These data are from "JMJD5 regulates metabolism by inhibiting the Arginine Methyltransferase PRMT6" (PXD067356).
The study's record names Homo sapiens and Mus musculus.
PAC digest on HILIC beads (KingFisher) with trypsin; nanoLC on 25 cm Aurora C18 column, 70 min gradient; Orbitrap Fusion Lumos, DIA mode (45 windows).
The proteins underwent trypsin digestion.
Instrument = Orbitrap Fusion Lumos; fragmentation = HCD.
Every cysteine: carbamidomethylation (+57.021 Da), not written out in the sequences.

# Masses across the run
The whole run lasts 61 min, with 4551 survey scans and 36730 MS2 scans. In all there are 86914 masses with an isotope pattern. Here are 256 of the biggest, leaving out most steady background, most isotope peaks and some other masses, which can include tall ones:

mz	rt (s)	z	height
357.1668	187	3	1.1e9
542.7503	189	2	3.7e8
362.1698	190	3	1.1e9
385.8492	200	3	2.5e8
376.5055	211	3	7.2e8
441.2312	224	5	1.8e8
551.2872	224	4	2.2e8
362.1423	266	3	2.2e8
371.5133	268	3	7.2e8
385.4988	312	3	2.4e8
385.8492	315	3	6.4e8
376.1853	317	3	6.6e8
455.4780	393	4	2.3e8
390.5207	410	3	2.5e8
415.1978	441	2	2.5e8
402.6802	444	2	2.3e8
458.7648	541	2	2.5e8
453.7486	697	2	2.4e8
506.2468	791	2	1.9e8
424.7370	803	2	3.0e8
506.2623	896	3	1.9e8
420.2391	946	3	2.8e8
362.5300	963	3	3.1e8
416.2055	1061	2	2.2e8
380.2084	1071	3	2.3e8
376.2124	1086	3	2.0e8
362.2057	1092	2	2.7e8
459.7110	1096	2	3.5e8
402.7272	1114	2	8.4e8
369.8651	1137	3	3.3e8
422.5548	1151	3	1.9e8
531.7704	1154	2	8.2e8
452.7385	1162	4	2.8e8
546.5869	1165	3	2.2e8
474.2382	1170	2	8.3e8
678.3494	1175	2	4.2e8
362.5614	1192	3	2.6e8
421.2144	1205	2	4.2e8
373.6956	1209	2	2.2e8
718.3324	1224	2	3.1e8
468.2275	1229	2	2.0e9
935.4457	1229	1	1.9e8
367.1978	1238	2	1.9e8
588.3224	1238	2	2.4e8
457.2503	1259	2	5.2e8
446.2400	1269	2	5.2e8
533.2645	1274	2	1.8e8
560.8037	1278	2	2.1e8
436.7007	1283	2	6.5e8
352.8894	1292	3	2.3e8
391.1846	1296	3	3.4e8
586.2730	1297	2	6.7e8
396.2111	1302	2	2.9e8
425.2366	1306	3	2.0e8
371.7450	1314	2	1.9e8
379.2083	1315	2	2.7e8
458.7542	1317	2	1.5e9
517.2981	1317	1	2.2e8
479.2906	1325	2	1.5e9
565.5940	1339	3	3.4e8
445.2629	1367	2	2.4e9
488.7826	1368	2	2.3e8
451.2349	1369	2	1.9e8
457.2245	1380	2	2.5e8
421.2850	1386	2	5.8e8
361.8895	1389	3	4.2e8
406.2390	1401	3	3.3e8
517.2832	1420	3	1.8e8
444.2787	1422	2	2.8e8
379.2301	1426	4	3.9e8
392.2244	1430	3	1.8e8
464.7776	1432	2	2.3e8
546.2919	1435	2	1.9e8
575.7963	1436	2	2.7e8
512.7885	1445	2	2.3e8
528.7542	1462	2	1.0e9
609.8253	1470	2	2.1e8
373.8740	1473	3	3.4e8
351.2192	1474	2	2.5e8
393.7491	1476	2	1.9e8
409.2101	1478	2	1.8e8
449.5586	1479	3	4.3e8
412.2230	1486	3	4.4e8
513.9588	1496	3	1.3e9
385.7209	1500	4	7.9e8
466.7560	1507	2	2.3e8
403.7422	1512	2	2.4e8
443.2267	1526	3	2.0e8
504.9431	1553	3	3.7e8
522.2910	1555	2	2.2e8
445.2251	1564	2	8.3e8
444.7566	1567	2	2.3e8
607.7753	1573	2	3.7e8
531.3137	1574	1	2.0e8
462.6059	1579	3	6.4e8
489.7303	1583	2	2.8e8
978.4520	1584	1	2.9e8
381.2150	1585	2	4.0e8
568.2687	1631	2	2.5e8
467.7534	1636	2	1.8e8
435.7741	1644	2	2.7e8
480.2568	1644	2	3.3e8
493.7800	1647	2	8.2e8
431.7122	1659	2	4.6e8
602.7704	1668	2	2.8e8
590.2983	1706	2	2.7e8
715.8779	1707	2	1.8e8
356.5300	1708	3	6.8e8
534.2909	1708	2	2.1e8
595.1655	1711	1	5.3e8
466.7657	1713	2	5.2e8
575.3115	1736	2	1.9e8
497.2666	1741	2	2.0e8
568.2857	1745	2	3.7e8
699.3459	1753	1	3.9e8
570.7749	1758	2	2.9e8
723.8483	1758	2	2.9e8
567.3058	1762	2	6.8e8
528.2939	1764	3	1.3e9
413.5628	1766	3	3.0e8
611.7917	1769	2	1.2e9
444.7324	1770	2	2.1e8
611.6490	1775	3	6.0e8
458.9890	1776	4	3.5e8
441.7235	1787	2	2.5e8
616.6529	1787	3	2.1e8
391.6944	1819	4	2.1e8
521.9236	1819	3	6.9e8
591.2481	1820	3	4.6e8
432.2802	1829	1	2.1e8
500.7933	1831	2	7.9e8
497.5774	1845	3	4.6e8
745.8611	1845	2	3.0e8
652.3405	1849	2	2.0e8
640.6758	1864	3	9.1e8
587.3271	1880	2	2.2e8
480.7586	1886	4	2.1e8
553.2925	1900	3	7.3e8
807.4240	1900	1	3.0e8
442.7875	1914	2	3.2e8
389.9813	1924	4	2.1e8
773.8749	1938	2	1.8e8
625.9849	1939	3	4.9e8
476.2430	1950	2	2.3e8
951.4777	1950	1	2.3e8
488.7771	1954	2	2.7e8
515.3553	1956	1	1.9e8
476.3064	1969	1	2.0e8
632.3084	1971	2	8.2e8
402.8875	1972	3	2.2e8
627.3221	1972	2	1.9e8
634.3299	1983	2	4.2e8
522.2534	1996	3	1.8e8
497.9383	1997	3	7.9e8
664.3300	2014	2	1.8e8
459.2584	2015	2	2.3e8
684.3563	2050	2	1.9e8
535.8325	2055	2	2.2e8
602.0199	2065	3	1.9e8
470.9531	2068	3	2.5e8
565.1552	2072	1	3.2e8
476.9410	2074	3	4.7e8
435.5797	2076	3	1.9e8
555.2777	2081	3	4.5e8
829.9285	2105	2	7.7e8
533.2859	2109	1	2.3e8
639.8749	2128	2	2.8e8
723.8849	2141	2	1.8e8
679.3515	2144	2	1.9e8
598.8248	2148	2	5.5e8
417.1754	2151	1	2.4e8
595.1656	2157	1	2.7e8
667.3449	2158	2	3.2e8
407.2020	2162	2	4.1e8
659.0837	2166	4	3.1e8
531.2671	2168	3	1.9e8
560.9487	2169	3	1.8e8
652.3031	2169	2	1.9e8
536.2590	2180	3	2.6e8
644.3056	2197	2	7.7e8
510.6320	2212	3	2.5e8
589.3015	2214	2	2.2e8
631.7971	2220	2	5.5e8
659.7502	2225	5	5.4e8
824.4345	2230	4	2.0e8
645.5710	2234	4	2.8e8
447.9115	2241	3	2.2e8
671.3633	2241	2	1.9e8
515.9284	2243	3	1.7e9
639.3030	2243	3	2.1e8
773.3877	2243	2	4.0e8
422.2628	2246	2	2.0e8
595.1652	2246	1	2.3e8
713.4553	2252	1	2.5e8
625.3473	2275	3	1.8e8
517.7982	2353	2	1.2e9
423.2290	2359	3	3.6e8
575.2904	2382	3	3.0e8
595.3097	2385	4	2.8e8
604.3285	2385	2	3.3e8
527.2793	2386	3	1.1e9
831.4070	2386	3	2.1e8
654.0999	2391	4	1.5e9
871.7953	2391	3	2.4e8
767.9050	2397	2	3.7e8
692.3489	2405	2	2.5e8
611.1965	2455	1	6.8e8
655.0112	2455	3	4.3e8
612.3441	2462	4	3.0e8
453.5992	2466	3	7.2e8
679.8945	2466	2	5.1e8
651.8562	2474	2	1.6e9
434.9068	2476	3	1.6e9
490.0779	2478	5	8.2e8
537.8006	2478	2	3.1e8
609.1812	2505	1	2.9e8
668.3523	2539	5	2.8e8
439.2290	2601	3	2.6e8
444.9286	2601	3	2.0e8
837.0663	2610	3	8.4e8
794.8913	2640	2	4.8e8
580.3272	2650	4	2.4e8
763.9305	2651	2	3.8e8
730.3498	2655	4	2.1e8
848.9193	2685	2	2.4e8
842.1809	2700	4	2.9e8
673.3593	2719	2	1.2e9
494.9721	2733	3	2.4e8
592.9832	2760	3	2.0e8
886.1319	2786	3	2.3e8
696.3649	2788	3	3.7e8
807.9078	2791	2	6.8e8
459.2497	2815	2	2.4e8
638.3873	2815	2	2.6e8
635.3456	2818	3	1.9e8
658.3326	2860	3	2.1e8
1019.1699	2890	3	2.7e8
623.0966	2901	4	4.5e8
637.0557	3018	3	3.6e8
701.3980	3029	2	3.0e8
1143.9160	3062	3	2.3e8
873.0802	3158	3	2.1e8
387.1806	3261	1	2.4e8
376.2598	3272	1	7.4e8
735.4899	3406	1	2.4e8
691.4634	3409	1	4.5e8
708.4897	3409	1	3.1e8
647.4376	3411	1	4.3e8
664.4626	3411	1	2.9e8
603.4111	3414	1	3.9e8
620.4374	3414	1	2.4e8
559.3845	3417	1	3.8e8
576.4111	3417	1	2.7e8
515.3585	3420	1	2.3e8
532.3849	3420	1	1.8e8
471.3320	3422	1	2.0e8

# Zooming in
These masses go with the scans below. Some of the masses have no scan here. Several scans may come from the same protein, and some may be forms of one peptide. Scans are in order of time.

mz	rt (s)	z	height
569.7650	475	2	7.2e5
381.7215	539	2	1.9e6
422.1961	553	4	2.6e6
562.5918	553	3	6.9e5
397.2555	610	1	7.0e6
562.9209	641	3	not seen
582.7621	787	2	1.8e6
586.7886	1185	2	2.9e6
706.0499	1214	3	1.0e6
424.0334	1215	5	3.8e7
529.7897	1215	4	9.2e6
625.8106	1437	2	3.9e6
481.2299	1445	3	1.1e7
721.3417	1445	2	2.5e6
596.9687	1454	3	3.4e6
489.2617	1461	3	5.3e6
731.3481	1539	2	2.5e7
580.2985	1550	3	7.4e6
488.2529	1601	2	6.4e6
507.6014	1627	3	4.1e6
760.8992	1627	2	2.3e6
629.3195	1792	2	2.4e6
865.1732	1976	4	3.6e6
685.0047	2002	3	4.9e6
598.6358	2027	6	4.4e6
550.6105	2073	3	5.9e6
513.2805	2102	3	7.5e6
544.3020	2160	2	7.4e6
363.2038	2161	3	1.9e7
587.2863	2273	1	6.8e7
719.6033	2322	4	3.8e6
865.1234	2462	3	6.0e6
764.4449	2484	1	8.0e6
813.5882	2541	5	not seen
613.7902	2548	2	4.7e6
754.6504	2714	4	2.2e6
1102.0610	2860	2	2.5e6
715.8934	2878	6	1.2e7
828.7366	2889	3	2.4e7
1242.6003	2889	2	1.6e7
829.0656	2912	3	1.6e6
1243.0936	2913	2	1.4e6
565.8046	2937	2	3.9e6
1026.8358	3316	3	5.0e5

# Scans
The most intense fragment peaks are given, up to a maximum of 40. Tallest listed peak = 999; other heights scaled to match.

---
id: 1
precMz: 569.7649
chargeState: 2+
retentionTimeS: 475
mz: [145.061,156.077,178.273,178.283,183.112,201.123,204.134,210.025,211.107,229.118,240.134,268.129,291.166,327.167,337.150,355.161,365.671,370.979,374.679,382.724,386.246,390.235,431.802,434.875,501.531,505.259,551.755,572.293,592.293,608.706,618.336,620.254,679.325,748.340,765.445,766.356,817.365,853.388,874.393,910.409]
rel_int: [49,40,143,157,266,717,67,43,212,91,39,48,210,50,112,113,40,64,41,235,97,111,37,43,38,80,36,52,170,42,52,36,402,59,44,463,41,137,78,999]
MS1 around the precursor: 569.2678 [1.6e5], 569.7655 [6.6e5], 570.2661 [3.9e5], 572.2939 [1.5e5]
Best match: EVGSSSSDVSGK - 99%
Fragment matches:
GS internal: 145.061
a2+: 201.123
y2+: 204.134
b2-H2O+: 211.107
b2+: 229.118
b3-H2O+: 268.129
y3+: 291.166
b4-H2O+: 355.161
y8-H2O++: 374.679
y4+: 390.235
y5+: 505.259
y6+: 592.293
y7+: 679.325
y8-H2O+: 748.340
y8+: 766.356
y9+: 853.388
y10+: 910.409

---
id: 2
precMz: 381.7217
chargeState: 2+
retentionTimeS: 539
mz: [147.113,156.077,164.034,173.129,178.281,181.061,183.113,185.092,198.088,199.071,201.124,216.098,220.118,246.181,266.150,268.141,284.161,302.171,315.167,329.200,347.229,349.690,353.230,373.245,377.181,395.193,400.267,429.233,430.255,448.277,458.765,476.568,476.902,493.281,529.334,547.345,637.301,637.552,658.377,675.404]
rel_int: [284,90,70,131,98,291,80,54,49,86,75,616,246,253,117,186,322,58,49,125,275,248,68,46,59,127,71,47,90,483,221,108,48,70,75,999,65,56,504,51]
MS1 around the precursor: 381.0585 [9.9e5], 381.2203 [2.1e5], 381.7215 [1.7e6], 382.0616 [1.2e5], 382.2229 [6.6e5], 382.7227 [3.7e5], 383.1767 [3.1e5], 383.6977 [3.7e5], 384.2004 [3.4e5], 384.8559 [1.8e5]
Best match: SQVTTVK - 99%
Fragment matches:
y1+: 147.113
VT-CO internal: 173.129
VT-H2O internal: 183.113
b2-H2O+: 198.088
b2-NH3+: 199.071
VT internal: 201.124
b2+: 216.098
y2+: 246.181
VTT-H2O internal: 284.161
VTT internal: 302.171
b3+: 315.167
y6-H2O++: 329.200
y3+: 347.229
y4+: 448.277
y5-H2O+: 529.334
y5+: 547.345
y6-NH3+: 658.377
y6+: 675.404

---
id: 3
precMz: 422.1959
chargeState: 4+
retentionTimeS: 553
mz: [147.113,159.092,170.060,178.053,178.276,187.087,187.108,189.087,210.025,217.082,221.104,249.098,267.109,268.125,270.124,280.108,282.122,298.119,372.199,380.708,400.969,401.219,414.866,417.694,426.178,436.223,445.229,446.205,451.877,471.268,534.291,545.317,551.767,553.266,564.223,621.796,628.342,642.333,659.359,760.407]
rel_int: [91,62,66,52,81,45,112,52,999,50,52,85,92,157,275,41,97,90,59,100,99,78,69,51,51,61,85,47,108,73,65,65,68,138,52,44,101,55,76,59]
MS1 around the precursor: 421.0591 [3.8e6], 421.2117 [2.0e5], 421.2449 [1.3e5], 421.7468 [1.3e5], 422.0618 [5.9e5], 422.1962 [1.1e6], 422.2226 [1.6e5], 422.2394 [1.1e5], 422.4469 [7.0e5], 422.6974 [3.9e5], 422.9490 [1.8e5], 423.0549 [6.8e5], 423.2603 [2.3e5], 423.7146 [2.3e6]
Best match: QWEHSEETNGRGQK - 99%
Fragment matches:
y1+: 147.113
imm. W: 159.092
b4-H2O++: 282.122
b2-NH3+: 298.119
y7++: 380.708
y11+++: 414.866
prec-H2O++++: 417.694
b3-H2O+: 426.178
y8-H2O++: 436.223
y8++: 445.229
y4-NH3+: 471.268
y5+: 545.317
y10++: 553.266
b4-NH3+: 564.223
y11++: 621.796
y6-NH3+: 642.333
y6+: 659.359
y7+: 760.407

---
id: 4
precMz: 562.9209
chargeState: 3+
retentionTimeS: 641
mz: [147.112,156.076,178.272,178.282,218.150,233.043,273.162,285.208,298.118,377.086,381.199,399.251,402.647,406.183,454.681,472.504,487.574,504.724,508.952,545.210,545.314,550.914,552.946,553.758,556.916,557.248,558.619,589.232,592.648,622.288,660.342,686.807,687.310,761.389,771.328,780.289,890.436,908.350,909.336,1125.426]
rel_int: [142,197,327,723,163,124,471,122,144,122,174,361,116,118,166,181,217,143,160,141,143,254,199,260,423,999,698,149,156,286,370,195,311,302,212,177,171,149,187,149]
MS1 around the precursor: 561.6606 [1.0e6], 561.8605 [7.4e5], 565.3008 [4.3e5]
Against scan 3, the neutral mass is about 0.99 Da heavier. Recurring here: scan 3's y1+ and y5+. Shifted by that mass, divided by the ion's charge: scan 3's y6+ to 660.342, y7+ to 761.389, y7++ to 381.199, y10++ to 553.758, y11++ to 622.288.
Best match: QWEHSEETN(+0.98)GRGQK - 99%
Fragment matches:
y1+: 147.112
y5++: 273.162
b2-NH3+: 298.118
y7++: 381.199
b7-H2O++: 454.681
y5+: 545.314
y10++: 553.758
prec-H2O+++: 556.916
prec-NH3+++: 557.248
y11++: 622.288
y6+: 660.342
y12++: 686.807
y12++ M+1: 687.310
y7+: 761.389
y13-NH3++: 771.328
b6-NH3+: 780.289
y8+: 890.436
b7-H2O+: 908.350
b7-NH3+: 909.336

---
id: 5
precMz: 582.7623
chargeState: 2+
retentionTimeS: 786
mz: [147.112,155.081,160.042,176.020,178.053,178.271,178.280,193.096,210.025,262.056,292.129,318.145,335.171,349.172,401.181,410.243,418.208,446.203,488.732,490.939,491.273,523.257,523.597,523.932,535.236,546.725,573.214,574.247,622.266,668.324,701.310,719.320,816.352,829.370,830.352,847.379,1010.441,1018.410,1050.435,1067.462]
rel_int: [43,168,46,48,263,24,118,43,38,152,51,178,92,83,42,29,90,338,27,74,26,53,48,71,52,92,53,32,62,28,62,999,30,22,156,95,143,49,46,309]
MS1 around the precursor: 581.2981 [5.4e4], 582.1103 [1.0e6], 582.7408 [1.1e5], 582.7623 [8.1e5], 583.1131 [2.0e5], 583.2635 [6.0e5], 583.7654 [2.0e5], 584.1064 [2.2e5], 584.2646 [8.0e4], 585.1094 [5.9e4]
Best match: PGYQPSGESDK - 99%
Fragment matches:
y1+: 147.112
b2+: 155.081
YQ internal: 292.129
b3+: 318.145
y3+: 349.172
a4+: 418.208
b4+: 446.203
y5+: 535.236
PSGESD internal: 573.214
prec-NH3++: 574.247
y6+: 622.266
y7-H2O+: 701.310
y7+: 719.320
b8+: 816.352
y8-H2O+: 829.370
y8-NH3+: 830.352
y8+: 847.379
y9+: 1010.441
b10+: 1018.410
y10-NH3+: 1050.435
y10+: 1067.462

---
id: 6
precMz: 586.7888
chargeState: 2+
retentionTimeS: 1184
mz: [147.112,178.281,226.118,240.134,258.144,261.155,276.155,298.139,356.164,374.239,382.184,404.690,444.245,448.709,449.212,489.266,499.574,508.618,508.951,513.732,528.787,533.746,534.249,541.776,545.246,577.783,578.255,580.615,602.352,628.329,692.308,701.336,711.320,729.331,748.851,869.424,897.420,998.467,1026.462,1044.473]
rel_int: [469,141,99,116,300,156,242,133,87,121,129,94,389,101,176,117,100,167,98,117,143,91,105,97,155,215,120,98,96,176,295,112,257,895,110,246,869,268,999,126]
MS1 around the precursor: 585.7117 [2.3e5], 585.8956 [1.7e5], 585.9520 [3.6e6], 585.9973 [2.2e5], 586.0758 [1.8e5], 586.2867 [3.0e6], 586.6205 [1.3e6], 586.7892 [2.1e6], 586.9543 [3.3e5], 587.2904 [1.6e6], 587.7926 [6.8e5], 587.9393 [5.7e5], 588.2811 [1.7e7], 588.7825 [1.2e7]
Best match: (-17.03)-QNRYPSPAEK - 99%
Fragment matches:
y1+: 147.112
y2-H2O+: 258.144
y2+: 276.155
PAE internal: 298.139
b6-H2O++: 356.164
b3+: 382.184
b7-H2O++: 404.690
y4+: 444.245
b8++: 449.212
b9++: 513.732
b4+: 545.246
prec-H2O++: 577.783
y6+: 628.329
a6+: 701.336
b6-H2O+: 711.320
b6+: 729.331
a8+: 869.424
b8+: 897.420
a9+: 998.467
b9+: 1026.462

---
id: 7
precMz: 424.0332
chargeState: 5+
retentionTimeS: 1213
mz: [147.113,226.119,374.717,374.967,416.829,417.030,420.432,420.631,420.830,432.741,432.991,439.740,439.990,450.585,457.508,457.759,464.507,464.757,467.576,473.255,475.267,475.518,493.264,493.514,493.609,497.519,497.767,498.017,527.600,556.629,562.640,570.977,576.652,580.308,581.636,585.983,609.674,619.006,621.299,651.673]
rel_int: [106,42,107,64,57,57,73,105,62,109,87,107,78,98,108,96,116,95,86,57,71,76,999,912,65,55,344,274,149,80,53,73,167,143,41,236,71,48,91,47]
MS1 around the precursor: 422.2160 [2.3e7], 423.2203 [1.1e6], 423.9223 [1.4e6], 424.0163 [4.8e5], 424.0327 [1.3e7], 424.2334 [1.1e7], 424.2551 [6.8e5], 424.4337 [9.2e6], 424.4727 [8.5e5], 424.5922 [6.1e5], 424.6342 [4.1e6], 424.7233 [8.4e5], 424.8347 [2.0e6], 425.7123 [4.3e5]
Best match: ARYTEAERARGRPLGAVDK - 90%
Fragment matches:
y1+: 147.113
prec-H2O^5: 420.432
prec-NH3^5: 420.631
prec-NH3^5 M+1: 420.830
b12+++: 473.255
b16+++: 585.983
b17+++: 619.006
b5+: 621.299

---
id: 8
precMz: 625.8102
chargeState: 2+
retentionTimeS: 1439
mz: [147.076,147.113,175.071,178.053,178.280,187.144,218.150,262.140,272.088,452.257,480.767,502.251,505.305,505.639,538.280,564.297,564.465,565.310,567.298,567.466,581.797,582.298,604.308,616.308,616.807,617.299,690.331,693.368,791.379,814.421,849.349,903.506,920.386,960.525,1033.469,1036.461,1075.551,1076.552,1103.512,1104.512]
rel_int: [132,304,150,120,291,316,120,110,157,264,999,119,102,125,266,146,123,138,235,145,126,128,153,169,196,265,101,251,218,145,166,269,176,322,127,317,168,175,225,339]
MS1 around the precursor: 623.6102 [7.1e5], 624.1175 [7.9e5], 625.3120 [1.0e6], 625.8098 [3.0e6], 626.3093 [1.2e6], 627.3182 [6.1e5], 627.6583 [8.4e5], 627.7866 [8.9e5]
Best match: SSDGPIQRFDK selected as M+1 - 90%
Fragment matches:
a2+: 147.076
y1+: 147.113
b2+: 175.071
y2+: 262.140
b3-H2O+: 272.088
y7++: 452.257
y8++: 480.767
y9++: 538.280
y4+: 565.310
y10++: 581.797
y10++ M+1: 582.298
prec-H2O++: 616.308
prec-H2O++ M+1: 616.807
y5+: 693.368
y7+: 903.506
y8+: 960.525
y9+: 1075.551
y9+ M+1: 1076.552
b10+: 1103.512
b10+ M+1: 1104.512

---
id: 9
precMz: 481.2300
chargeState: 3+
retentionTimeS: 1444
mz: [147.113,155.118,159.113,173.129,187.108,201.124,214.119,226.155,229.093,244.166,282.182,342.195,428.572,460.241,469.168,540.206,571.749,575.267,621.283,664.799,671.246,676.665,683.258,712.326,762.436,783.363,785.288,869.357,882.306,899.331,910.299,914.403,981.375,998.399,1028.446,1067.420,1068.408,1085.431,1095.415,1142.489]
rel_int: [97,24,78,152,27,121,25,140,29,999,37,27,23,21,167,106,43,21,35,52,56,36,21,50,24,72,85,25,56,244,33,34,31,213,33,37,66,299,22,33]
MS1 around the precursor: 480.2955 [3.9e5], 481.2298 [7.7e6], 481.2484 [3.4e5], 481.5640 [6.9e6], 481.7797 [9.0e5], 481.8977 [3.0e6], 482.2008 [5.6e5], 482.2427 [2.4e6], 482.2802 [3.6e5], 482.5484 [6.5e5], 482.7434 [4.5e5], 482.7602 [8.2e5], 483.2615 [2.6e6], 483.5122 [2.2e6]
Best match: LSVNNMAHDTDPK - 99%
Fragment matches:
y1+: 147.113
SV-CO internal: 159.113
a2+: 173.129
SV internal: 187.108
b2+: 201.124
VN internal: 214.119
y2-H2O+: 226.155
NN internal: 229.093
y2+: 244.166
b3-H2O+: 282.182
y4+: 460.241
HDTD internal: 469.168
y10++: 571.749
y5+: 575.267
y11++: 621.283
y12++: 664.799
y6+: 712.326
y7+: 783.363
y8+: 914.403
y9+: 1028.446
y10+: 1142.489

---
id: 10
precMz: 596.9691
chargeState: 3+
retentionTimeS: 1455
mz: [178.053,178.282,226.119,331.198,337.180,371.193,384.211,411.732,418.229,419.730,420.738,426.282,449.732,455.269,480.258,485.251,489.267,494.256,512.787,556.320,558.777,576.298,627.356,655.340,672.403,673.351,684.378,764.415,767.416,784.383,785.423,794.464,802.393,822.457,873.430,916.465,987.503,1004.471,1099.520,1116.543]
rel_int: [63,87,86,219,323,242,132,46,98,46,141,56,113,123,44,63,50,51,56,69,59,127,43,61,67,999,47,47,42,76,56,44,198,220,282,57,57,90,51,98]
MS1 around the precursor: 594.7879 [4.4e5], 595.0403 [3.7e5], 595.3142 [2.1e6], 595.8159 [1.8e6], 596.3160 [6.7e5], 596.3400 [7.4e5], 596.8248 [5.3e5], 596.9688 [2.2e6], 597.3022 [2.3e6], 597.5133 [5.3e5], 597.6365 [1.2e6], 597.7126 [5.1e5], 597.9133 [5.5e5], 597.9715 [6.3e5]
Best match: (+43.01)-RKIDAGTMAEPSASPSK - 70%; RK(+43.01)IDAGTMAEPSASPSK - 5%; none of these - 25%
Fragment matches under the best match:
y3+: 331.198
y7++: 337.180
b7-H2O++: 384.211
y4+: 418.229
b8-H2O++: 449.732
b9-H2O++: 485.251
y5+: 489.267
b9++: 494.256
b4+: 556.320
b10++: 558.777
y6+: 576.298
b5+: 627.356
y7-H2O+: 655.340
y7+: 673.351
b6+: 684.378
b7-H2O+: 767.416
y8-H2O+: 784.383
b7+: 785.423
y8+: 802.393
y9+: 873.430
b8+: 916.465
b9+: 987.503
y10+: 1004.471
b10-NH3+: 1099.520
b10+: 1116.543

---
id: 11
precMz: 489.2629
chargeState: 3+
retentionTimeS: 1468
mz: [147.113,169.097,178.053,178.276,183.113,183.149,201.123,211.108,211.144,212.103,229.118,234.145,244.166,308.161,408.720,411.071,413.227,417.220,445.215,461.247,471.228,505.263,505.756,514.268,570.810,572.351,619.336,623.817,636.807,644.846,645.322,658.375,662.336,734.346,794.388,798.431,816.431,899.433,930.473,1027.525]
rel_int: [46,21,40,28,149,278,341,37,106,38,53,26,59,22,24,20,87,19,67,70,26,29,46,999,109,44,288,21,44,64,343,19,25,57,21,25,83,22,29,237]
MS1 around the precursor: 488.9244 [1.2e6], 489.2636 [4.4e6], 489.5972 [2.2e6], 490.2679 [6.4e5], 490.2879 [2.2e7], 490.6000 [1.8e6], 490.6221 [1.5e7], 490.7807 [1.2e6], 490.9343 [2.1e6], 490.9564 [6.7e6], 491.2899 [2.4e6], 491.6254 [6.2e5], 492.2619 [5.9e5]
Best match: EVPLPNPRNSQSK - 99%
Fragment matches:
y1+: 147.113
PL-CO internal: 183.149
a2+: 201.123
b2-H2O+: 211.108
PL internal: 211.144
PN internal: 212.103
b2+: 229.118
y2+: 234.145
b3-H2O+: 308.161
y7++: 408.720
y11+++: 413.227
y9-H2O++: 505.263
y9-NH3++: 505.756
y9++: 514.268
y10++: 570.810
y11++: 619.336
y7+: 816.431
y8+: 930.473
y9+: 1027.525

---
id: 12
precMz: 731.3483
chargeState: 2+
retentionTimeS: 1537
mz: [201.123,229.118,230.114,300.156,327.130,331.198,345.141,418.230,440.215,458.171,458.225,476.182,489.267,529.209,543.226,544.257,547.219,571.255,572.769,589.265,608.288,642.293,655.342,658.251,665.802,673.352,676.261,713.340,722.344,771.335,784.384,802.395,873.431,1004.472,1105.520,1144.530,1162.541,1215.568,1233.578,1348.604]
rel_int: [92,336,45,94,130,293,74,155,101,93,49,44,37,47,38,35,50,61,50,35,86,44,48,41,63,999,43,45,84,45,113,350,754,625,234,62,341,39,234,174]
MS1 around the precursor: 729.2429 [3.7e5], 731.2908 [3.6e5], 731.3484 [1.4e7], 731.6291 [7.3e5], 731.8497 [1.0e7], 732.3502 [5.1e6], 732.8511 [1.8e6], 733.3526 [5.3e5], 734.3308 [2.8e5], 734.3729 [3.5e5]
Best match: IDAGTMAEPSASPSK - 99%
Fragment matches:
a2+: 201.123
b2+: 229.118
AGT internal: 230.114
b3+: 300.156
y3+: 331.198
DAGT internal: 345.141
y4+: 418.230
b5-H2O+: 440.215
b5+: 458.225
y5+: 489.267
y11-H2O++: 544.257
b6-H2O+: 571.255
y12-H2O++: 572.769
b6+: 589.265
y13-H2O++: 608.288
b7-H2O+: 642.293
y7-H2O+: 655.342
y14-H2O++: 665.802
y7+: 673.352
prec-H2O++: 722.344
b8-H2O+: 771.335
y8-H2O+: 784.384
y8+: 802.395
y9+: 873.431
y10+: 1004.472
y11+: 1105.520
y12-H2O+: 1144.530
y12+: 1162.541
y13-H2O+: 1215.568
y13+: 1233.578
y14+: 1348.604

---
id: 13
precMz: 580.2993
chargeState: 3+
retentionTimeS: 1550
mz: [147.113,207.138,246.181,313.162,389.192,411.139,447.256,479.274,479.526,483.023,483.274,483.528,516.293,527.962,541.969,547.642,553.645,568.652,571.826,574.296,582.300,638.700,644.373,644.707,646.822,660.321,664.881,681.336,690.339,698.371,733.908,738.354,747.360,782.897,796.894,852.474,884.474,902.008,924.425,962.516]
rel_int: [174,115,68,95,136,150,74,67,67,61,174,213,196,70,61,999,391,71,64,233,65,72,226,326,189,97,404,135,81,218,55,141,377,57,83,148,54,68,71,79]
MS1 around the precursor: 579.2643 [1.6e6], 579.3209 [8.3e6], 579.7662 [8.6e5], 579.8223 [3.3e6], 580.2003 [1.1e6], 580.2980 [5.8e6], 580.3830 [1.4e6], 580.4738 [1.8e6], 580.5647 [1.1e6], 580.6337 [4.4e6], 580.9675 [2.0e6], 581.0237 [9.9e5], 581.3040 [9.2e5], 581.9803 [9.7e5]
Best match: SRS(+79.97)PLRATTLESNVK - 80%; S(+79.97)RSPLRATTLESNVK - 15%
Fragment matches under the best match:
y1+: 147.113
y2+: 246.181
b3-H3PO4+: 313.162
b6++: 389.192
b3+: 411.139
y4+: 447.256
prec-H3PO4+++: 547.642
prec-H2O+++: 574.296
b10++: 582.300
b11++: 646.822
y12++: 664.881
b12-H2O++: 681.336
b12++: 690.339
b13-H3PO4++: 698.371
b13-H2O++: 738.354
b13++: 747.360
b14++: 796.894
y9+: 962.516

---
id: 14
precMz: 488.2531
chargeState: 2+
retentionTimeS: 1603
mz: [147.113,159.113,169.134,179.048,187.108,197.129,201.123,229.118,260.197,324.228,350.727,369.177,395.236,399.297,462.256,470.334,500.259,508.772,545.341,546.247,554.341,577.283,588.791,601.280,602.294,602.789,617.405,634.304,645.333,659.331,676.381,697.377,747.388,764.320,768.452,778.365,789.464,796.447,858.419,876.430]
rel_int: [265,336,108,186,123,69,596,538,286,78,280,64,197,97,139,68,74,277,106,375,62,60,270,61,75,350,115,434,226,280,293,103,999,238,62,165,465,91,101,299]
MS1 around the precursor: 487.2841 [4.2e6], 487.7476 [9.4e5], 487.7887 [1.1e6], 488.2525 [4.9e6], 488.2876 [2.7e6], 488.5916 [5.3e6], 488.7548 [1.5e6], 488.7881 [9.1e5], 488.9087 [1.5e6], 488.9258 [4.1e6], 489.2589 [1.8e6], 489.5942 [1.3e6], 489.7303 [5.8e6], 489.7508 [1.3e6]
Best match: VELGDSDLK - 99%
Fragment matches:
y1+: 147.113
a2+: 201.123
b2+: 229.118
y2+: 260.197
y4+: 462.256
y5+: 577.283
b6+: 601.280
y6+: 634.304
y7+: 747.388
y8-H2O+: 858.419
y8+: 876.430

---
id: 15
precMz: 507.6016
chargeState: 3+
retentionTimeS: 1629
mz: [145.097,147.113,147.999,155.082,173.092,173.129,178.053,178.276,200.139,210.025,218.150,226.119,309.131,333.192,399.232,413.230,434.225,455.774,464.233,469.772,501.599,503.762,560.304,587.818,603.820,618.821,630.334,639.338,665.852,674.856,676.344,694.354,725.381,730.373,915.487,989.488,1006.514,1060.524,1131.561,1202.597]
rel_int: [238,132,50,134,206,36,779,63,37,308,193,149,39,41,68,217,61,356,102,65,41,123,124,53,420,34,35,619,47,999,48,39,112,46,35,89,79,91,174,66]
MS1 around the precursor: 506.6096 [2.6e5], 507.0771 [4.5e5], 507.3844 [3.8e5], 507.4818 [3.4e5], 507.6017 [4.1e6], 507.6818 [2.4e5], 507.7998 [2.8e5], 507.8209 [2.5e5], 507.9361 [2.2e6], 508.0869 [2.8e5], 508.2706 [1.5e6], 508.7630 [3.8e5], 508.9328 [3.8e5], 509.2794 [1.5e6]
Best match: ATAASLSSRIESEAK - 99%
Fragment matches:
a2+: 145.097
y1+: 147.113
b2-H2O+: 155.082
b2+: 173.092
y2-H2O+: 200.139
y2+: 218.150
b3-H2O+: 226.119
RIE internal: 399.232
y4+: 434.225
prec-H2O+++: 501.599
y9++: 503.762
y10++: 560.304
y11++: 603.820
y12-H2O++: 630.334
y12++: 639.338
y13-H2O++: 665.852
y13++: 674.856
y14++: 725.381
y9-NH3+: 989.488
y9+: 1006.514

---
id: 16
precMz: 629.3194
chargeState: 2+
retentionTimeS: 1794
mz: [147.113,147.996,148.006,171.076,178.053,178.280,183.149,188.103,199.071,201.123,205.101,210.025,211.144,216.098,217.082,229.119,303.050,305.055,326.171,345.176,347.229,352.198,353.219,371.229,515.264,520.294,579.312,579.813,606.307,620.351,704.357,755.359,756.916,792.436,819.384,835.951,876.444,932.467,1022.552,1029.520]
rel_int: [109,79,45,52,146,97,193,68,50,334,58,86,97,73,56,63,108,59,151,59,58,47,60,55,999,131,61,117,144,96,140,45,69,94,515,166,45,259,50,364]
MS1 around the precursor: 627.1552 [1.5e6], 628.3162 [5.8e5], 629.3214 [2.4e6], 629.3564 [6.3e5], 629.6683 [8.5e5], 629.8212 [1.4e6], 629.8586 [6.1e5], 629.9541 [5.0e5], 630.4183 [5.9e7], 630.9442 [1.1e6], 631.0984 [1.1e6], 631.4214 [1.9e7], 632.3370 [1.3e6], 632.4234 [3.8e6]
Best match: DLPLDSENVQK - 99%
Fragment matches:
y1+: 147.113
LP-CO internal: 183.149
SE-H2O internal: 199.071
a2+: 201.123
LP internal: 211.144
SE internal: 217.082
b2+: 229.119
b3+: 326.171
y9++: 515.264
y6+: 704.357
y7+: 819.384
y8+: 932.467
y9+: 1029.520

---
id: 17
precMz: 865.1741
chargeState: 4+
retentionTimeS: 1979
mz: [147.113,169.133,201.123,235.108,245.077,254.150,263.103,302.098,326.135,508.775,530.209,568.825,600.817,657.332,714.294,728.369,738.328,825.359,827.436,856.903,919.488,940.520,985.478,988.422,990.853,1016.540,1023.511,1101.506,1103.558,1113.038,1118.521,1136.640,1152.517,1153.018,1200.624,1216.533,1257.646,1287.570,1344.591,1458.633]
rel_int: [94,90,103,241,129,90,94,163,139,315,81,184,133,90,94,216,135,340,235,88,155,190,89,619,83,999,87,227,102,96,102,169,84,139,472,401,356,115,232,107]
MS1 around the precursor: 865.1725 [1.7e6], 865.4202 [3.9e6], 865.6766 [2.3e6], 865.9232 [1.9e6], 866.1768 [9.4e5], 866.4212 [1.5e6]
Best match: DFQPSRSTAQQELDGKPAS(+79.97)PTPVIVASHTANK - 50%; DFQPSRSTAQQELDGKPASPT(+79.97)PVIVASHTANK - 15%; none of these - 35%
Fragment matches under the best match:
y1+: 147.113
a2+: 235.108
b2+: 263.103
y11++: 568.825
y6+: 657.332
y7+: 728.369
y8+: 827.436
y9+: 940.520
b10+: 1118.521
y11+: 1136.640
b21-H2O++: 1152.517
b21-NH3++: 1153.018

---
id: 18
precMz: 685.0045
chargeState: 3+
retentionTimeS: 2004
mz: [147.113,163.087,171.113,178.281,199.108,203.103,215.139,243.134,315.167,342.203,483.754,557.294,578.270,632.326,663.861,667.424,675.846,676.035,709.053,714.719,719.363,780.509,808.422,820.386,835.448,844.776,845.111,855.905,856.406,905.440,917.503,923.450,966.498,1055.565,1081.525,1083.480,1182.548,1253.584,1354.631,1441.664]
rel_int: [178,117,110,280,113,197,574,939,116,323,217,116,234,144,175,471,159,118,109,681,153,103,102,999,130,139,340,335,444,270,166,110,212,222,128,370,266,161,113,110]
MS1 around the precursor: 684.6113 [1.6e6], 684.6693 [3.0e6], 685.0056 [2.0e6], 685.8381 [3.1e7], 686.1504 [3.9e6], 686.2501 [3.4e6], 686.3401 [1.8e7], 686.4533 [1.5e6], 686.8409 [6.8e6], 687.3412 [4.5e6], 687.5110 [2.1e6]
Best match: LEVAPTSTAVCDSVMDTKK selected as M+1 - 99%
Fragment matches:
y1+: 147.113
VA internal: 171.113
PT internal: 199.108
a2+: 215.139
b2+: 243.134
b3+: 342.203
PTSTAV internal: 557.294
y7+: 808.422
y15++: 820.386
y16++: 855.905
y16++ M+1: 856.406
y17++: 905.440
y8+: 923.450
y9+: 1083.480
y10+: 1182.548
y11+: 1253.584
y12+: 1354.631
y13+: 1441.664

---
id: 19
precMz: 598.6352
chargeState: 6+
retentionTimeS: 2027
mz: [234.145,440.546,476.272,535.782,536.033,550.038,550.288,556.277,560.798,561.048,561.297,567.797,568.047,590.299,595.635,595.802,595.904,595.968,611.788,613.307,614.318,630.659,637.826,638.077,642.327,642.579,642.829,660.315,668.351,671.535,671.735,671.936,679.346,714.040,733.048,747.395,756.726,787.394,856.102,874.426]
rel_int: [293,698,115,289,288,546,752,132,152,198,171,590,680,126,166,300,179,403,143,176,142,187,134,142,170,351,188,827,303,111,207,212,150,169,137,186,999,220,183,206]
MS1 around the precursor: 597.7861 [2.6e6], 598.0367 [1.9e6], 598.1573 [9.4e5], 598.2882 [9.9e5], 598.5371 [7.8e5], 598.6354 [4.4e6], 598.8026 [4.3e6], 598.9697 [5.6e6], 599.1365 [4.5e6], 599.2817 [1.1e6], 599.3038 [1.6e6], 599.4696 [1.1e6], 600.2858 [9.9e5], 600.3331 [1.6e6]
Best match: NNRVEFREPLVSYREIHGAPSNFSSSHLESK - 90%
Fragment matches:
y2+: 234.145
y12+++: 440.546
y4+: 476.272
prec-H2O^6: 595.635
prec-NH3^6: 595.802
prec-NH3^6 M+1: 595.968
y11++: 611.788
b5+: 613.307
b15+++: 630.659
y12++: 660.315
b16+++: 668.351
b17+++: 714.040
b18+++: 733.048
b19+++: 756.726
y7+: 787.394
b22+++: 856.102
y8+: 874.426

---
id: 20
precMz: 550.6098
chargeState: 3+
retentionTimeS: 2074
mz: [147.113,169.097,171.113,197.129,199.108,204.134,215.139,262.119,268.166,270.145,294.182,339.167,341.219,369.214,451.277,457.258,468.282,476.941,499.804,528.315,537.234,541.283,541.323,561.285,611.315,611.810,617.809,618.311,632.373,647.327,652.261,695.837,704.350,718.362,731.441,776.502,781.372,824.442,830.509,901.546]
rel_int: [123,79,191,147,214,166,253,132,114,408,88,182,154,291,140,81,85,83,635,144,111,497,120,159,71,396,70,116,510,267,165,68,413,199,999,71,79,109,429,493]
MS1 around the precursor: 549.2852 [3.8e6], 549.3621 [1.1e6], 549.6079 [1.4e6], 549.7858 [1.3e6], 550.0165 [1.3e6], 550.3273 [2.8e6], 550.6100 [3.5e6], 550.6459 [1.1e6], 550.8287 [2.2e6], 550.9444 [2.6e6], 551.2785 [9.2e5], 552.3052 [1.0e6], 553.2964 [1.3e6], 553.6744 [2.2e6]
Best match: ELNATSRILDMSDGK - 99%
Fragment matches:
y1+: 147.113
y2+: 204.134
a2+: 215.139
b3-H2O+: 339.167
y5+: 537.234
y10++: 561.285
y11++: 611.810
y12++: 647.327
y6+: 652.261
y13-NH3++: 695.837
y13++: 704.350

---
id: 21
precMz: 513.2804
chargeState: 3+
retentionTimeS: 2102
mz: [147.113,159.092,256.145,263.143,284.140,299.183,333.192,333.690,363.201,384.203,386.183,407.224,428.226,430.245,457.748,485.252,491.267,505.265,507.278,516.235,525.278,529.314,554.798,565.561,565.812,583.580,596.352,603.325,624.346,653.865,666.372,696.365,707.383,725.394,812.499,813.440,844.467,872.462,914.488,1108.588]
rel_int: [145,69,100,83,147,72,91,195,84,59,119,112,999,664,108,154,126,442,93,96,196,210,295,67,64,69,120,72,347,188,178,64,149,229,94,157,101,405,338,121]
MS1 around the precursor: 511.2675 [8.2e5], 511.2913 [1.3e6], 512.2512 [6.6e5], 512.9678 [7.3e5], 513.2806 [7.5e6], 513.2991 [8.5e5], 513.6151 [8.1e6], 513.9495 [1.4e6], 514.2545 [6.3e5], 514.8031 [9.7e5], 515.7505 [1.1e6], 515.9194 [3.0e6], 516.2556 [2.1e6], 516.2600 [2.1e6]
Best match: RAAEPVTFHVPWK - 99%
Fragment matches:
y1+: 147.113
imm. W: 159.092
PW-CO internal: 256.145
b5++: 263.143
PW internal: 284.140
b3+: 299.183
y2+: 333.192
y5++: 333.690
b7++: 363.201
FHV internal: 384.203
TFH internal: 386.183
y6++: 407.224
b4+: 428.226
y3+: 430.245
y7++: 457.748
VTFH internal: 485.252
b9++: 505.265
y8++: 507.278
b5+: 525.278
y4+: 529.314
b10++: 554.798
a6+: 596.352
b11++: 603.325
b6+: 624.346
y5+: 666.372
b12++: 696.365
b7-H2O+: 707.383
b7+: 725.394
y6+: 813.440
a8+: 844.467
b8+: 872.462
y7+: 914.488
b10+: 1108.588

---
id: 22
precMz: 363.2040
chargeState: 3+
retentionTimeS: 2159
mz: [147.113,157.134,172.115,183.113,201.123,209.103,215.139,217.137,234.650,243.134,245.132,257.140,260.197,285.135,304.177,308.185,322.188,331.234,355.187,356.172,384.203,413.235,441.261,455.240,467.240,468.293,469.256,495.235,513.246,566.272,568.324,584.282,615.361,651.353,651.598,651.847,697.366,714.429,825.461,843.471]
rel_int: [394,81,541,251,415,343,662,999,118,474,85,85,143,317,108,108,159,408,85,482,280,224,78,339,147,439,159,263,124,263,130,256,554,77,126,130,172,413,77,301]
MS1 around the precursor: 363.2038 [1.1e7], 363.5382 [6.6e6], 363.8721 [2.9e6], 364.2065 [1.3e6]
Best match: MLEVFHAIK - 99%
Fragment matches:
y1+: 147.113
HA internal: 209.103
LE-CO internal: 215.139
a2+: 217.137
y4++: 234.650
LE internal: 243.134
b2+: 245.132
FH-CO internal: 257.140
y2+: 260.197
FH internal: 285.135
y5++: 308.185
HAI internal: 322.188
y3+: 331.234
FHA internal: 356.172
VFH internal: 384.203
y7-H2O++: 413.235
VFHA internal: 455.240
y4+: 468.293
FHAI internal: 469.256
EVFH internal: 513.246
y5+: 615.361
y6+: 714.429
y7-H2O+: 825.461
y7+: 843.471

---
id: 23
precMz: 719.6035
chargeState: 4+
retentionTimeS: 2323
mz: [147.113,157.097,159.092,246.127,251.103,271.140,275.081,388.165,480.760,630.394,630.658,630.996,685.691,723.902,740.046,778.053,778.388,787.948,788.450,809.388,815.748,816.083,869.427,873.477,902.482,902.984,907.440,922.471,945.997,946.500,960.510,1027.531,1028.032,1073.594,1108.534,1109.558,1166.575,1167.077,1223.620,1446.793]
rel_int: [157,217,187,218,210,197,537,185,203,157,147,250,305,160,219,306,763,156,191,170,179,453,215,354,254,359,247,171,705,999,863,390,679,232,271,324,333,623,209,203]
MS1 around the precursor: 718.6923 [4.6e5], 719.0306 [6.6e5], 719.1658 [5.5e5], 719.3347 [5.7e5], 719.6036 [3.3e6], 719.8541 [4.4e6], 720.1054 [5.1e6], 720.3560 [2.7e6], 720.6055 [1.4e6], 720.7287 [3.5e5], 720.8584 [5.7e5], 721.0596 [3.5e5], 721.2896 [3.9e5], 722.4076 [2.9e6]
Best match: GVNCIDYYSGGDKPYLISGADDRLVK - 99%
Fragment matches:
y1+: 147.113
b2+: 157.097
YS internal: 251.103
b3+: 271.140
NC internal: 275.081
NCI internal: 388.165
y9++: 480.760
y5+: 630.394
y18+++: 630.996
y13++: 723.902
y21+++: 778.053
y21+++ M+1: 778.388
y14++: 787.948
y14++ M+1: 788.450
y22+++: 815.748
y22+++ M+1: 816.083
y8+: 873.477
y17++: 902.482
y17++ M+1: 902.984
y18++: 945.997
y18++ M+1: 946.500
y9+: 960.510
y19++: 1027.531
y19++ M+1: 1028.032
y10+: 1073.594
y21++: 1166.575
y21++ M+1: 1167.077
y13+: 1446.793

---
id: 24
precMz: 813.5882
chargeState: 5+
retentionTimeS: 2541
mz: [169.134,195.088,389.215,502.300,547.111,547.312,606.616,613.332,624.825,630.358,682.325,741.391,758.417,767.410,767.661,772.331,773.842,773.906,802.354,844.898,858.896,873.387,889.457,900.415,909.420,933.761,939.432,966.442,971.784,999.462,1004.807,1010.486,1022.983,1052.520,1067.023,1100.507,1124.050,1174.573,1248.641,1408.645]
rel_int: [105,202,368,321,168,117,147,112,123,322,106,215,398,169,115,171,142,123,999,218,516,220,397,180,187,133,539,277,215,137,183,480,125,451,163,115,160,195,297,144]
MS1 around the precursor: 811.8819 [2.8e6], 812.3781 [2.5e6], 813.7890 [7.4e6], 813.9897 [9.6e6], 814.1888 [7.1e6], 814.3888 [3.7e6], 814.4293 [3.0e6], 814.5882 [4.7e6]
Best match: GHEDLSPHPLSSSSDGITNLSLSSHMEPVYMQQIGNAK - 90%
Fragment matches:
b2+: 195.088
y4+: 389.215
y5+: 502.300
b18+++: 606.616
y6-NH3+: 613.332
y11++: 624.825
y6+: 630.358
b20+++: 682.325
y7-NH3+: 741.391
y7+: 758.417
b15++: 773.842
b16++: 802.354
b17++: 858.896
b8+: 873.387
y8+: 889.457
b18-H2O++: 900.415
b18++: 909.420
b27+++: 939.432
b19++: 966.442
b28+++: 971.784
b29+++: 1004.807
y18++: 1010.486
b20++: 1022.983
y9+: 1052.520
y19++: 1067.023
y20++: 1124.050
y21++: 1174.573
y11+: 1248.641
b27++: 1408.645

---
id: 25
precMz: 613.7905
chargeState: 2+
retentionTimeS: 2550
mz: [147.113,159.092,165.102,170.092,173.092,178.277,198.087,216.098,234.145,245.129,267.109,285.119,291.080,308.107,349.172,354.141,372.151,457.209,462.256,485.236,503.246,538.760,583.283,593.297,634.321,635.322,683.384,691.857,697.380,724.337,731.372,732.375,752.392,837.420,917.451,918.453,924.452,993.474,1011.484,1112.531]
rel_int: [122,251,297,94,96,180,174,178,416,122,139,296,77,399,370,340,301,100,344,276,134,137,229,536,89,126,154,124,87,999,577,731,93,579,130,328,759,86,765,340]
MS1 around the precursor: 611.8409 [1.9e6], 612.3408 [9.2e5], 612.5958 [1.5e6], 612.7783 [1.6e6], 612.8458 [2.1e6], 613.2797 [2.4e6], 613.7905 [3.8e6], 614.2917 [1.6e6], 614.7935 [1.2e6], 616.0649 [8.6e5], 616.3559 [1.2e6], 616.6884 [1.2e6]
Best match: (+43.01)-ATSSLMMLDSK - 85%; none of these - 15%
Fragment matches:
y1+: 147.113
b2-H2O+: 198.087
b2+: 216.098
y2+: 234.145
b3-H2O+: 285.119
y3+: 349.172
b4-H2O+: 372.151
y4+: 462.256
b5-H2O+: 485.236
b5+: 503.246
y5+: 593.297
y6+: 724.337
y7+: 837.420
y8+: 924.452
y9-H2O+: 993.474
y9+: 1011.484
y10+: 1112.531

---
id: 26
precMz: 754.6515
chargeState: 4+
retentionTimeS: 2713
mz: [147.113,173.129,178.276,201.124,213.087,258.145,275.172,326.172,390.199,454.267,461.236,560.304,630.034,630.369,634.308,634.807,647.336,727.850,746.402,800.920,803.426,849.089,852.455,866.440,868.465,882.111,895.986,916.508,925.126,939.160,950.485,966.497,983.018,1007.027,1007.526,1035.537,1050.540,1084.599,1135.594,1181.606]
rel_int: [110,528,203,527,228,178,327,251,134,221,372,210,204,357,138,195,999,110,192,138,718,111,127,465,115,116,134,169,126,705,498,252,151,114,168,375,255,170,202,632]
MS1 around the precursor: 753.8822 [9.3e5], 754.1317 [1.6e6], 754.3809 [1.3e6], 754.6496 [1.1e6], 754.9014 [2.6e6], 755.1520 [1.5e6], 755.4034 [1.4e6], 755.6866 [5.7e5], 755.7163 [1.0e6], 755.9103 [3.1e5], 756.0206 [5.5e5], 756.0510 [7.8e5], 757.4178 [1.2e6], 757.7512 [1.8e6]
Best match: VTPDLKPTEASSSAFRLMPALGVSVADQK - 90%
Fragment matches:
y1+: 147.113
a2+: 173.129
b2+: 201.124
PD internal: 213.087
y2-NH3+: 258.145
y2+: 275.172
PDL internal: 326.172
y3+: 390.199
PDLK internal: 454.267
y4+: 461.236
y5+: 560.304
y6+: 647.336
y7+: 746.402
y8+: 803.426
b25+++: 852.455
y25+++: 868.465
y9+: 916.508
y27+++: 939.160
b18++: 966.497
b10-NH3+: 1035.537
b20++: 1050.540
y11+: 1084.599
b22++: 1135.594
y23++: 1181.606

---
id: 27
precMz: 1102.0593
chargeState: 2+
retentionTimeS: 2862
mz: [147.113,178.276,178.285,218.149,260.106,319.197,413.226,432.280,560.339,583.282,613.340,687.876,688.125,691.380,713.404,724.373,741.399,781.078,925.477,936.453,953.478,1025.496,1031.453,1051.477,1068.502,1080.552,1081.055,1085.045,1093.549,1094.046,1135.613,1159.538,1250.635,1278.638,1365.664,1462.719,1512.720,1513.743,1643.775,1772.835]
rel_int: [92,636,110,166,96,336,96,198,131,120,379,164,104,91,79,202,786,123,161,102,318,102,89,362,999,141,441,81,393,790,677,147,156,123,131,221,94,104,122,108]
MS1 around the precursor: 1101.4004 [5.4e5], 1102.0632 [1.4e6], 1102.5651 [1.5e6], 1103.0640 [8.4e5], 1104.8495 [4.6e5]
Best match: (+43.01)-RNVTVQPDDPISFMQLTAK - 80%; none of these - 20%
Fragment matches:
y1+: 147.113
y2+: 218.149
MQ internal: 260.106
y3+: 319.197
b3+: 413.226
y4+: 432.280
y5+: 560.339
b10++: 583.282
b5+: 613.340
y6+: 691.380
a6+: 713.404
b6-NH3+: 724.373
b6+: 741.399
y8+: 925.477
b8-NH3+: 936.453
b8+: 953.478
b9-NH3+: 1051.477
b9+: 1068.502
prec-NH3++: 1093.549
prec-NH3++ M+1: 1094.046
y10+: 1135.613
y11+: 1250.635
b11+: 1278.638
b12+: 1365.664
y13+: 1462.719
b14+: 1643.775

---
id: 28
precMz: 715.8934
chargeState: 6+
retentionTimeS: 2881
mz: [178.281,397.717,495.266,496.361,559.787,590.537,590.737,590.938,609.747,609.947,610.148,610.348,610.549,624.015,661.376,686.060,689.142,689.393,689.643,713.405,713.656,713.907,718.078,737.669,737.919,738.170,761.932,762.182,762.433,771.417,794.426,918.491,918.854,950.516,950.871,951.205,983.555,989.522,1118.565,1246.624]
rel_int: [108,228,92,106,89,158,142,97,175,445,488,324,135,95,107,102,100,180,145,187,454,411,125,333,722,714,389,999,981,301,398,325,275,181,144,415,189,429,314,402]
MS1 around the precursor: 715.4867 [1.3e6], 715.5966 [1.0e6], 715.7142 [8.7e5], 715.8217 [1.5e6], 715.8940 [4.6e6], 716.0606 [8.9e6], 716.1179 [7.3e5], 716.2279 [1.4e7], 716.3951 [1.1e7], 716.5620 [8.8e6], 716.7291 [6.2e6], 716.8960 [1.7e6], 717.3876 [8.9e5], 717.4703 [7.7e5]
Best match: RLLLCDFAEQPPPPPLWIRPPGVAHAGQLLGVPEQHRK - 60%; none of these - 40%
Fragment matches:
y6++: 397.717
b8++: 495.266
b4+: 496.361
b9++: 559.787
b6+: 771.417
y6+: 794.426
b7+: 918.491
y8+: 950.516
y26+++: 950.871
y26+++ M+1: 951.205
b8+: 989.522
b9+: 1118.565
b10+: 1246.624

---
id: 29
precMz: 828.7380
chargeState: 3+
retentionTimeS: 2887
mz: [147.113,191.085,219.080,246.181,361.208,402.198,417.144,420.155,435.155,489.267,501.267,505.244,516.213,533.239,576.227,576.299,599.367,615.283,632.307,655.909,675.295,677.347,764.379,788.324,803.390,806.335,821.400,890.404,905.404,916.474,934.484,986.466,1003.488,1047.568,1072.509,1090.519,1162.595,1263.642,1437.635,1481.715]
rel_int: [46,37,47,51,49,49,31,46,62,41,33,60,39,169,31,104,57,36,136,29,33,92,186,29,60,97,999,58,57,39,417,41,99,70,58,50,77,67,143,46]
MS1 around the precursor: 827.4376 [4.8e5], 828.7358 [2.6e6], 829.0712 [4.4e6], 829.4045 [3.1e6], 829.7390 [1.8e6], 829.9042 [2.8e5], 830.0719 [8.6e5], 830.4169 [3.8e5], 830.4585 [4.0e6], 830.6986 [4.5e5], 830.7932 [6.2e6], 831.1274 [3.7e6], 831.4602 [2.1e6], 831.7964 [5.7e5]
Best match: MSSNIVSNGISMTDILGSTSQDVK - 99%
Fragment matches:
y1+: 147.113
a2+: 191.085
b2+: 219.080
y2+: 246.181
y3+: 361.208
y8-H2O++: 402.198
b4+: 420.155
SMTD internal: 435.155
y4+: 489.267
a5+: 505.244
b5-NH3+: 516.213
b5+: 533.239
y5+: 576.299
b6-NH3+: 615.283
b6+: 632.307
y6+: 677.347
y7+: 764.379
y8-H2O+: 803.390
y8+: 821.400
b9+: 890.404
y9-H2O+: 916.474
y9+: 934.484
b10-NH3+: 986.466
b10+: 1003.488
y10+: 1047.568
b11-H2O+: 1072.509
b11+: 1090.519
y11+: 1162.595
y12+: 1263.642
b14+: 1437.635
y14+: 1481.715

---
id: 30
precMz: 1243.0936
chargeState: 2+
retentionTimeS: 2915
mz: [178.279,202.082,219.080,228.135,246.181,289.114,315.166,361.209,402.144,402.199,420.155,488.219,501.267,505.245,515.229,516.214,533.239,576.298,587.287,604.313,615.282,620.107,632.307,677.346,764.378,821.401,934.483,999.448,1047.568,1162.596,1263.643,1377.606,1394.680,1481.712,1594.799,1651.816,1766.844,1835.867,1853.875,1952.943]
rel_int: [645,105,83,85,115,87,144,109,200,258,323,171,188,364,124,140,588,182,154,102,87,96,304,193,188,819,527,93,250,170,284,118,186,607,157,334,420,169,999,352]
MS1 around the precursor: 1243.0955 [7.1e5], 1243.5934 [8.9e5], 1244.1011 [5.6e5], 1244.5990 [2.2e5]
Against scan 29, this peptide measures about 0.98 Da heavier. The peaks in common include scan 29's y6+, y7+, y8+, y9+, y10+, y11+, y12+ and y14+.
Best match: MSSNIVSN(+0.98)GISMTDILGSTSQDVK - 99%
Fragment matches:
SN internal: 202.082
b2+: 219.080
NI internal: 228.135
y2+: 246.181
SSN internal: 289.114
SNI internal: 315.166
y3+: 361.209
b4-H2O+: 402.144
SSNI internal: 402.199
b4+: 420.155
a5+: 505.245
b5-H2O+: 515.229
b5-NH3+: 516.214
b5+: 533.239
y5+: 576.298
a6+: 604.313
b6-NH3+: 615.282
b6+: 632.307
y6+: 677.346
y7+: 764.378
y8+: 821.401
y9+: 934.483
y10+: 1047.568
y11+: 1162.596
y12+: 1263.643
y13+: 1394.680
y14+: 1481.712
y15+: 1594.799
y16+: 1651.816
y17+: 1766.844
y18-H2O+: 1835.867
y18+: 1853.875
y19+: 1952.943

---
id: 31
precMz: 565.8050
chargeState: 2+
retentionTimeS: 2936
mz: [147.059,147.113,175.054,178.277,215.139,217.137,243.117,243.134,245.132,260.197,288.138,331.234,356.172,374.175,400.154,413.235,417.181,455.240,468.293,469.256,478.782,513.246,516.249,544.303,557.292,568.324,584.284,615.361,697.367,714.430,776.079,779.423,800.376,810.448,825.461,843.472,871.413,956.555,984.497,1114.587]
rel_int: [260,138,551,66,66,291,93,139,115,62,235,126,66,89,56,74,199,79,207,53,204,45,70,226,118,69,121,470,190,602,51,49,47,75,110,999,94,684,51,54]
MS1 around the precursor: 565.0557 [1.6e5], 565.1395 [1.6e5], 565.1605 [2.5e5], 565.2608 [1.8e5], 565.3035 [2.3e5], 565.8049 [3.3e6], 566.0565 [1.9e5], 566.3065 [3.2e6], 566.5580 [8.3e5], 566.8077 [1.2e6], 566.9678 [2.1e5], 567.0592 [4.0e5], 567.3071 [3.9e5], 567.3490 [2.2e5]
Compared with scan 22, the neutral mass is about 43.01 Da heavier. The peaks in common include scan 22's y1+, y2+, y3+, y4+, y5+, y6+ and y7+. Shifted by that mass: that scan's b2+ to 288.138.
Best match: (+43.01)-MLEVFHAIK - 90%
Fragment matches:
a1+: 147.059
y1+: 147.113
b1+: 175.054
LE-CO internal: 215.139
LE internal: 243.134
y2+: 260.197
b2+: 288.138
y3+: 331.234
FHA internal: 356.172
y7-H2O++: 413.235
b3+: 417.181
VFHA internal: 455.240
y4+: 468.293
FHAI internal: 469.256
y8++: 478.782
EVFH internal: 513.246
b4+: 516.249
prec-NH3++: 557.292
y5+: 615.361
y6+: 714.430
b6+: 800.376
y7-H2O+: 825.461
y7+: 843.472
b7+: 871.413
y8+: 956.555
b8+: 984.497

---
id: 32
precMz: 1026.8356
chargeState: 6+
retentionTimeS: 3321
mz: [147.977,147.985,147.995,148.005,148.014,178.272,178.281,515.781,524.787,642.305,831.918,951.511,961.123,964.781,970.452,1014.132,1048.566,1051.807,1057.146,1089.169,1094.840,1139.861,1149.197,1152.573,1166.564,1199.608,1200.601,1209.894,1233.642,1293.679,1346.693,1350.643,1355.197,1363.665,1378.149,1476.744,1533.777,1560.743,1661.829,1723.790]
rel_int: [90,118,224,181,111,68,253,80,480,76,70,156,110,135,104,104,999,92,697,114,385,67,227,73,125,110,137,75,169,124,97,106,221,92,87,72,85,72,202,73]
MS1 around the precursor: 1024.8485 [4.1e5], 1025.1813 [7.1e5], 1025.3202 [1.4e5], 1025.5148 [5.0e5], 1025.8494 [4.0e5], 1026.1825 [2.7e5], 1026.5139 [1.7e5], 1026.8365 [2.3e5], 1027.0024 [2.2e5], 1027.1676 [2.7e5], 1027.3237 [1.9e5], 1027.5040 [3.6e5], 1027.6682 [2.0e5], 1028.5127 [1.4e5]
Best match: unassigned

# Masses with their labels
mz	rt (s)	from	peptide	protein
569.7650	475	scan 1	EVGSSSSDVSGK	CAMSAP1
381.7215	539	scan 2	SQVTTVK	NFRKB
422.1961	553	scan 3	QWEHSEETNGRGQK	CEP350
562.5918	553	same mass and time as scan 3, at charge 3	QWEHSEETNGRGQK	CEP350
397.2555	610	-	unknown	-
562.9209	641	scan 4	QWEHSEETN(+0.98)GRGQK	CEP350
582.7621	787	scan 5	PGYQPSGESDK	CEP350
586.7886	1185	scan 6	(-17.03)-QNRYPSPAEK	SIX4
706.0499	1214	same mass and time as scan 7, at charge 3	ARYTEAERARGRPLGAVDK	SIX4
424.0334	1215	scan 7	ARYTEAERARGRPLGAVDK	SIX4
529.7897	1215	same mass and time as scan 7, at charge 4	ARYTEAERARGRPLGAVDK	SIX4
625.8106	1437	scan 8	SSDGPIQRFDK selected as M+1	MED29
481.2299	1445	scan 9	LSVNNMAHDTDPK	CEP350
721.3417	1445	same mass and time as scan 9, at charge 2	LSVNNMAHDTDPK	CEP350
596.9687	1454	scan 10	(+43.01)-RKIDAGTMAEPSASPSK (uncertain)	C9orf40, if the peptide is right
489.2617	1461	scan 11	EVPLPNPRNSQSK	CEP350
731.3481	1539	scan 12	IDAGTMAEPSASPSK	C9orf40
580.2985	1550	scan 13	SRS(+79.97)PLRATTLESNVK (site uncertain)	CEP350
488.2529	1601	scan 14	VELGDSDLK	NFRKB
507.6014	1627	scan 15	ATAASLSSRIESEAK	CEP350
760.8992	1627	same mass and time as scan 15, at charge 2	ATAASLSSRIESEAK	CEP350
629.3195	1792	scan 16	DLPLDSENVQK	CEP350
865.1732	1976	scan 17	DFQPSRSTAQQELDGKPAS(+79.97)PTPVIVASHTANK (uncertain)	COPB2, if the peptide is right
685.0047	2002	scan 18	LEVAPTSTAVCDSVMDTKK selected as M+1	CEP350
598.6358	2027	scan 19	NNRVEFREPLVSYREIHGAPSNFSSSHLESK	CEP350
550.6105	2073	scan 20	ELNATSRILDMSDGK	CEP350
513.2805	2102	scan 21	RAAEPVTFHVPWK	C9orf40
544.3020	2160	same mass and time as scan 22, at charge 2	MLEVFHAIK	COPB1
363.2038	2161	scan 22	MLEVFHAIK	COPB1
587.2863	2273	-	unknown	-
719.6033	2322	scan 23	GVNCIDYYSGGDKPYLISGADDRLVK	COPB2
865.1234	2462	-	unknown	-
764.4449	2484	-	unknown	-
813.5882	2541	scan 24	GHEDLSPHPLSSSSDGITNLSLSSHMEPVYMQQIGNAK	SIX4
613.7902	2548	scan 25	(+43.01)-ATSSLMMLDSK	SIX4
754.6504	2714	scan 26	VTPDLKPTEASSSAFRLMPALGVSVADQK	NFRKB
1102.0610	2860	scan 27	(+43.01)-RNVTVQPDDPISFMQLTAK (uncertain)	COPB1, if the peptide is right
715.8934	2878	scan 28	RLLLCDFAEQPPPPPLWIRPPGVAHAGQLLGVPEQHRK (uncertain)	C9orf40, if the peptide is right
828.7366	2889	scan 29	MSSNIVSNGISMTDILGSTSQDVK	SIX4
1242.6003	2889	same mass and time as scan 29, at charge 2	MSSNIVSNGISMTDILGSTSQDVK	SIX4
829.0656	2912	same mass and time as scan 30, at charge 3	MSSNIVSN(+0.98)GISMTDILGSTSQDVK	SIX4
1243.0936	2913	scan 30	MSSNIVSN(+0.98)GISMTDILGSTSQDVK	SIX4
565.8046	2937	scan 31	(+43.01)-MLEVFHAIK	COPB1
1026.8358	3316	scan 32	unknown	-

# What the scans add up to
- Scans 2, 14 and 26: 3 peptides of Nuclear factor related to kappa-B-binding protein (NFRKB, Q6P4R8). These scans cover residues 250-258, 983-989 and 1044-1072 of its 1299 residues.
- Scans 3, 4, 5, 9, 11, 13, 15, 16, 18, 19 and 20: 10 peptides of Centrosome-associated protein 350 (CEP350, Q5VT06). These scans cover residues 8-20, 48-66, 103-117, 119-149, 238-250, 292-305, 687-697, 830-844, 2234-2248 and 2302-2312 of its 3117 residues.
- Scans 6, 7, 24, 25, 29 and 30: 5 peptides of Homeobox protein SIX4 (SIX4, Q9UIU6). These scans cover residues 189-207, 244-253, 303-340, 396-419 and 733-743 of its 781 residues.
- Scans 12 and 21: 2 peptides of Uncharacterized protein C9orf40 (C9orf40, Q8IXQ3). These scans cover residues 5-17 and 58-72 of its 194 residues. Scans 10 and 28 may belong here too.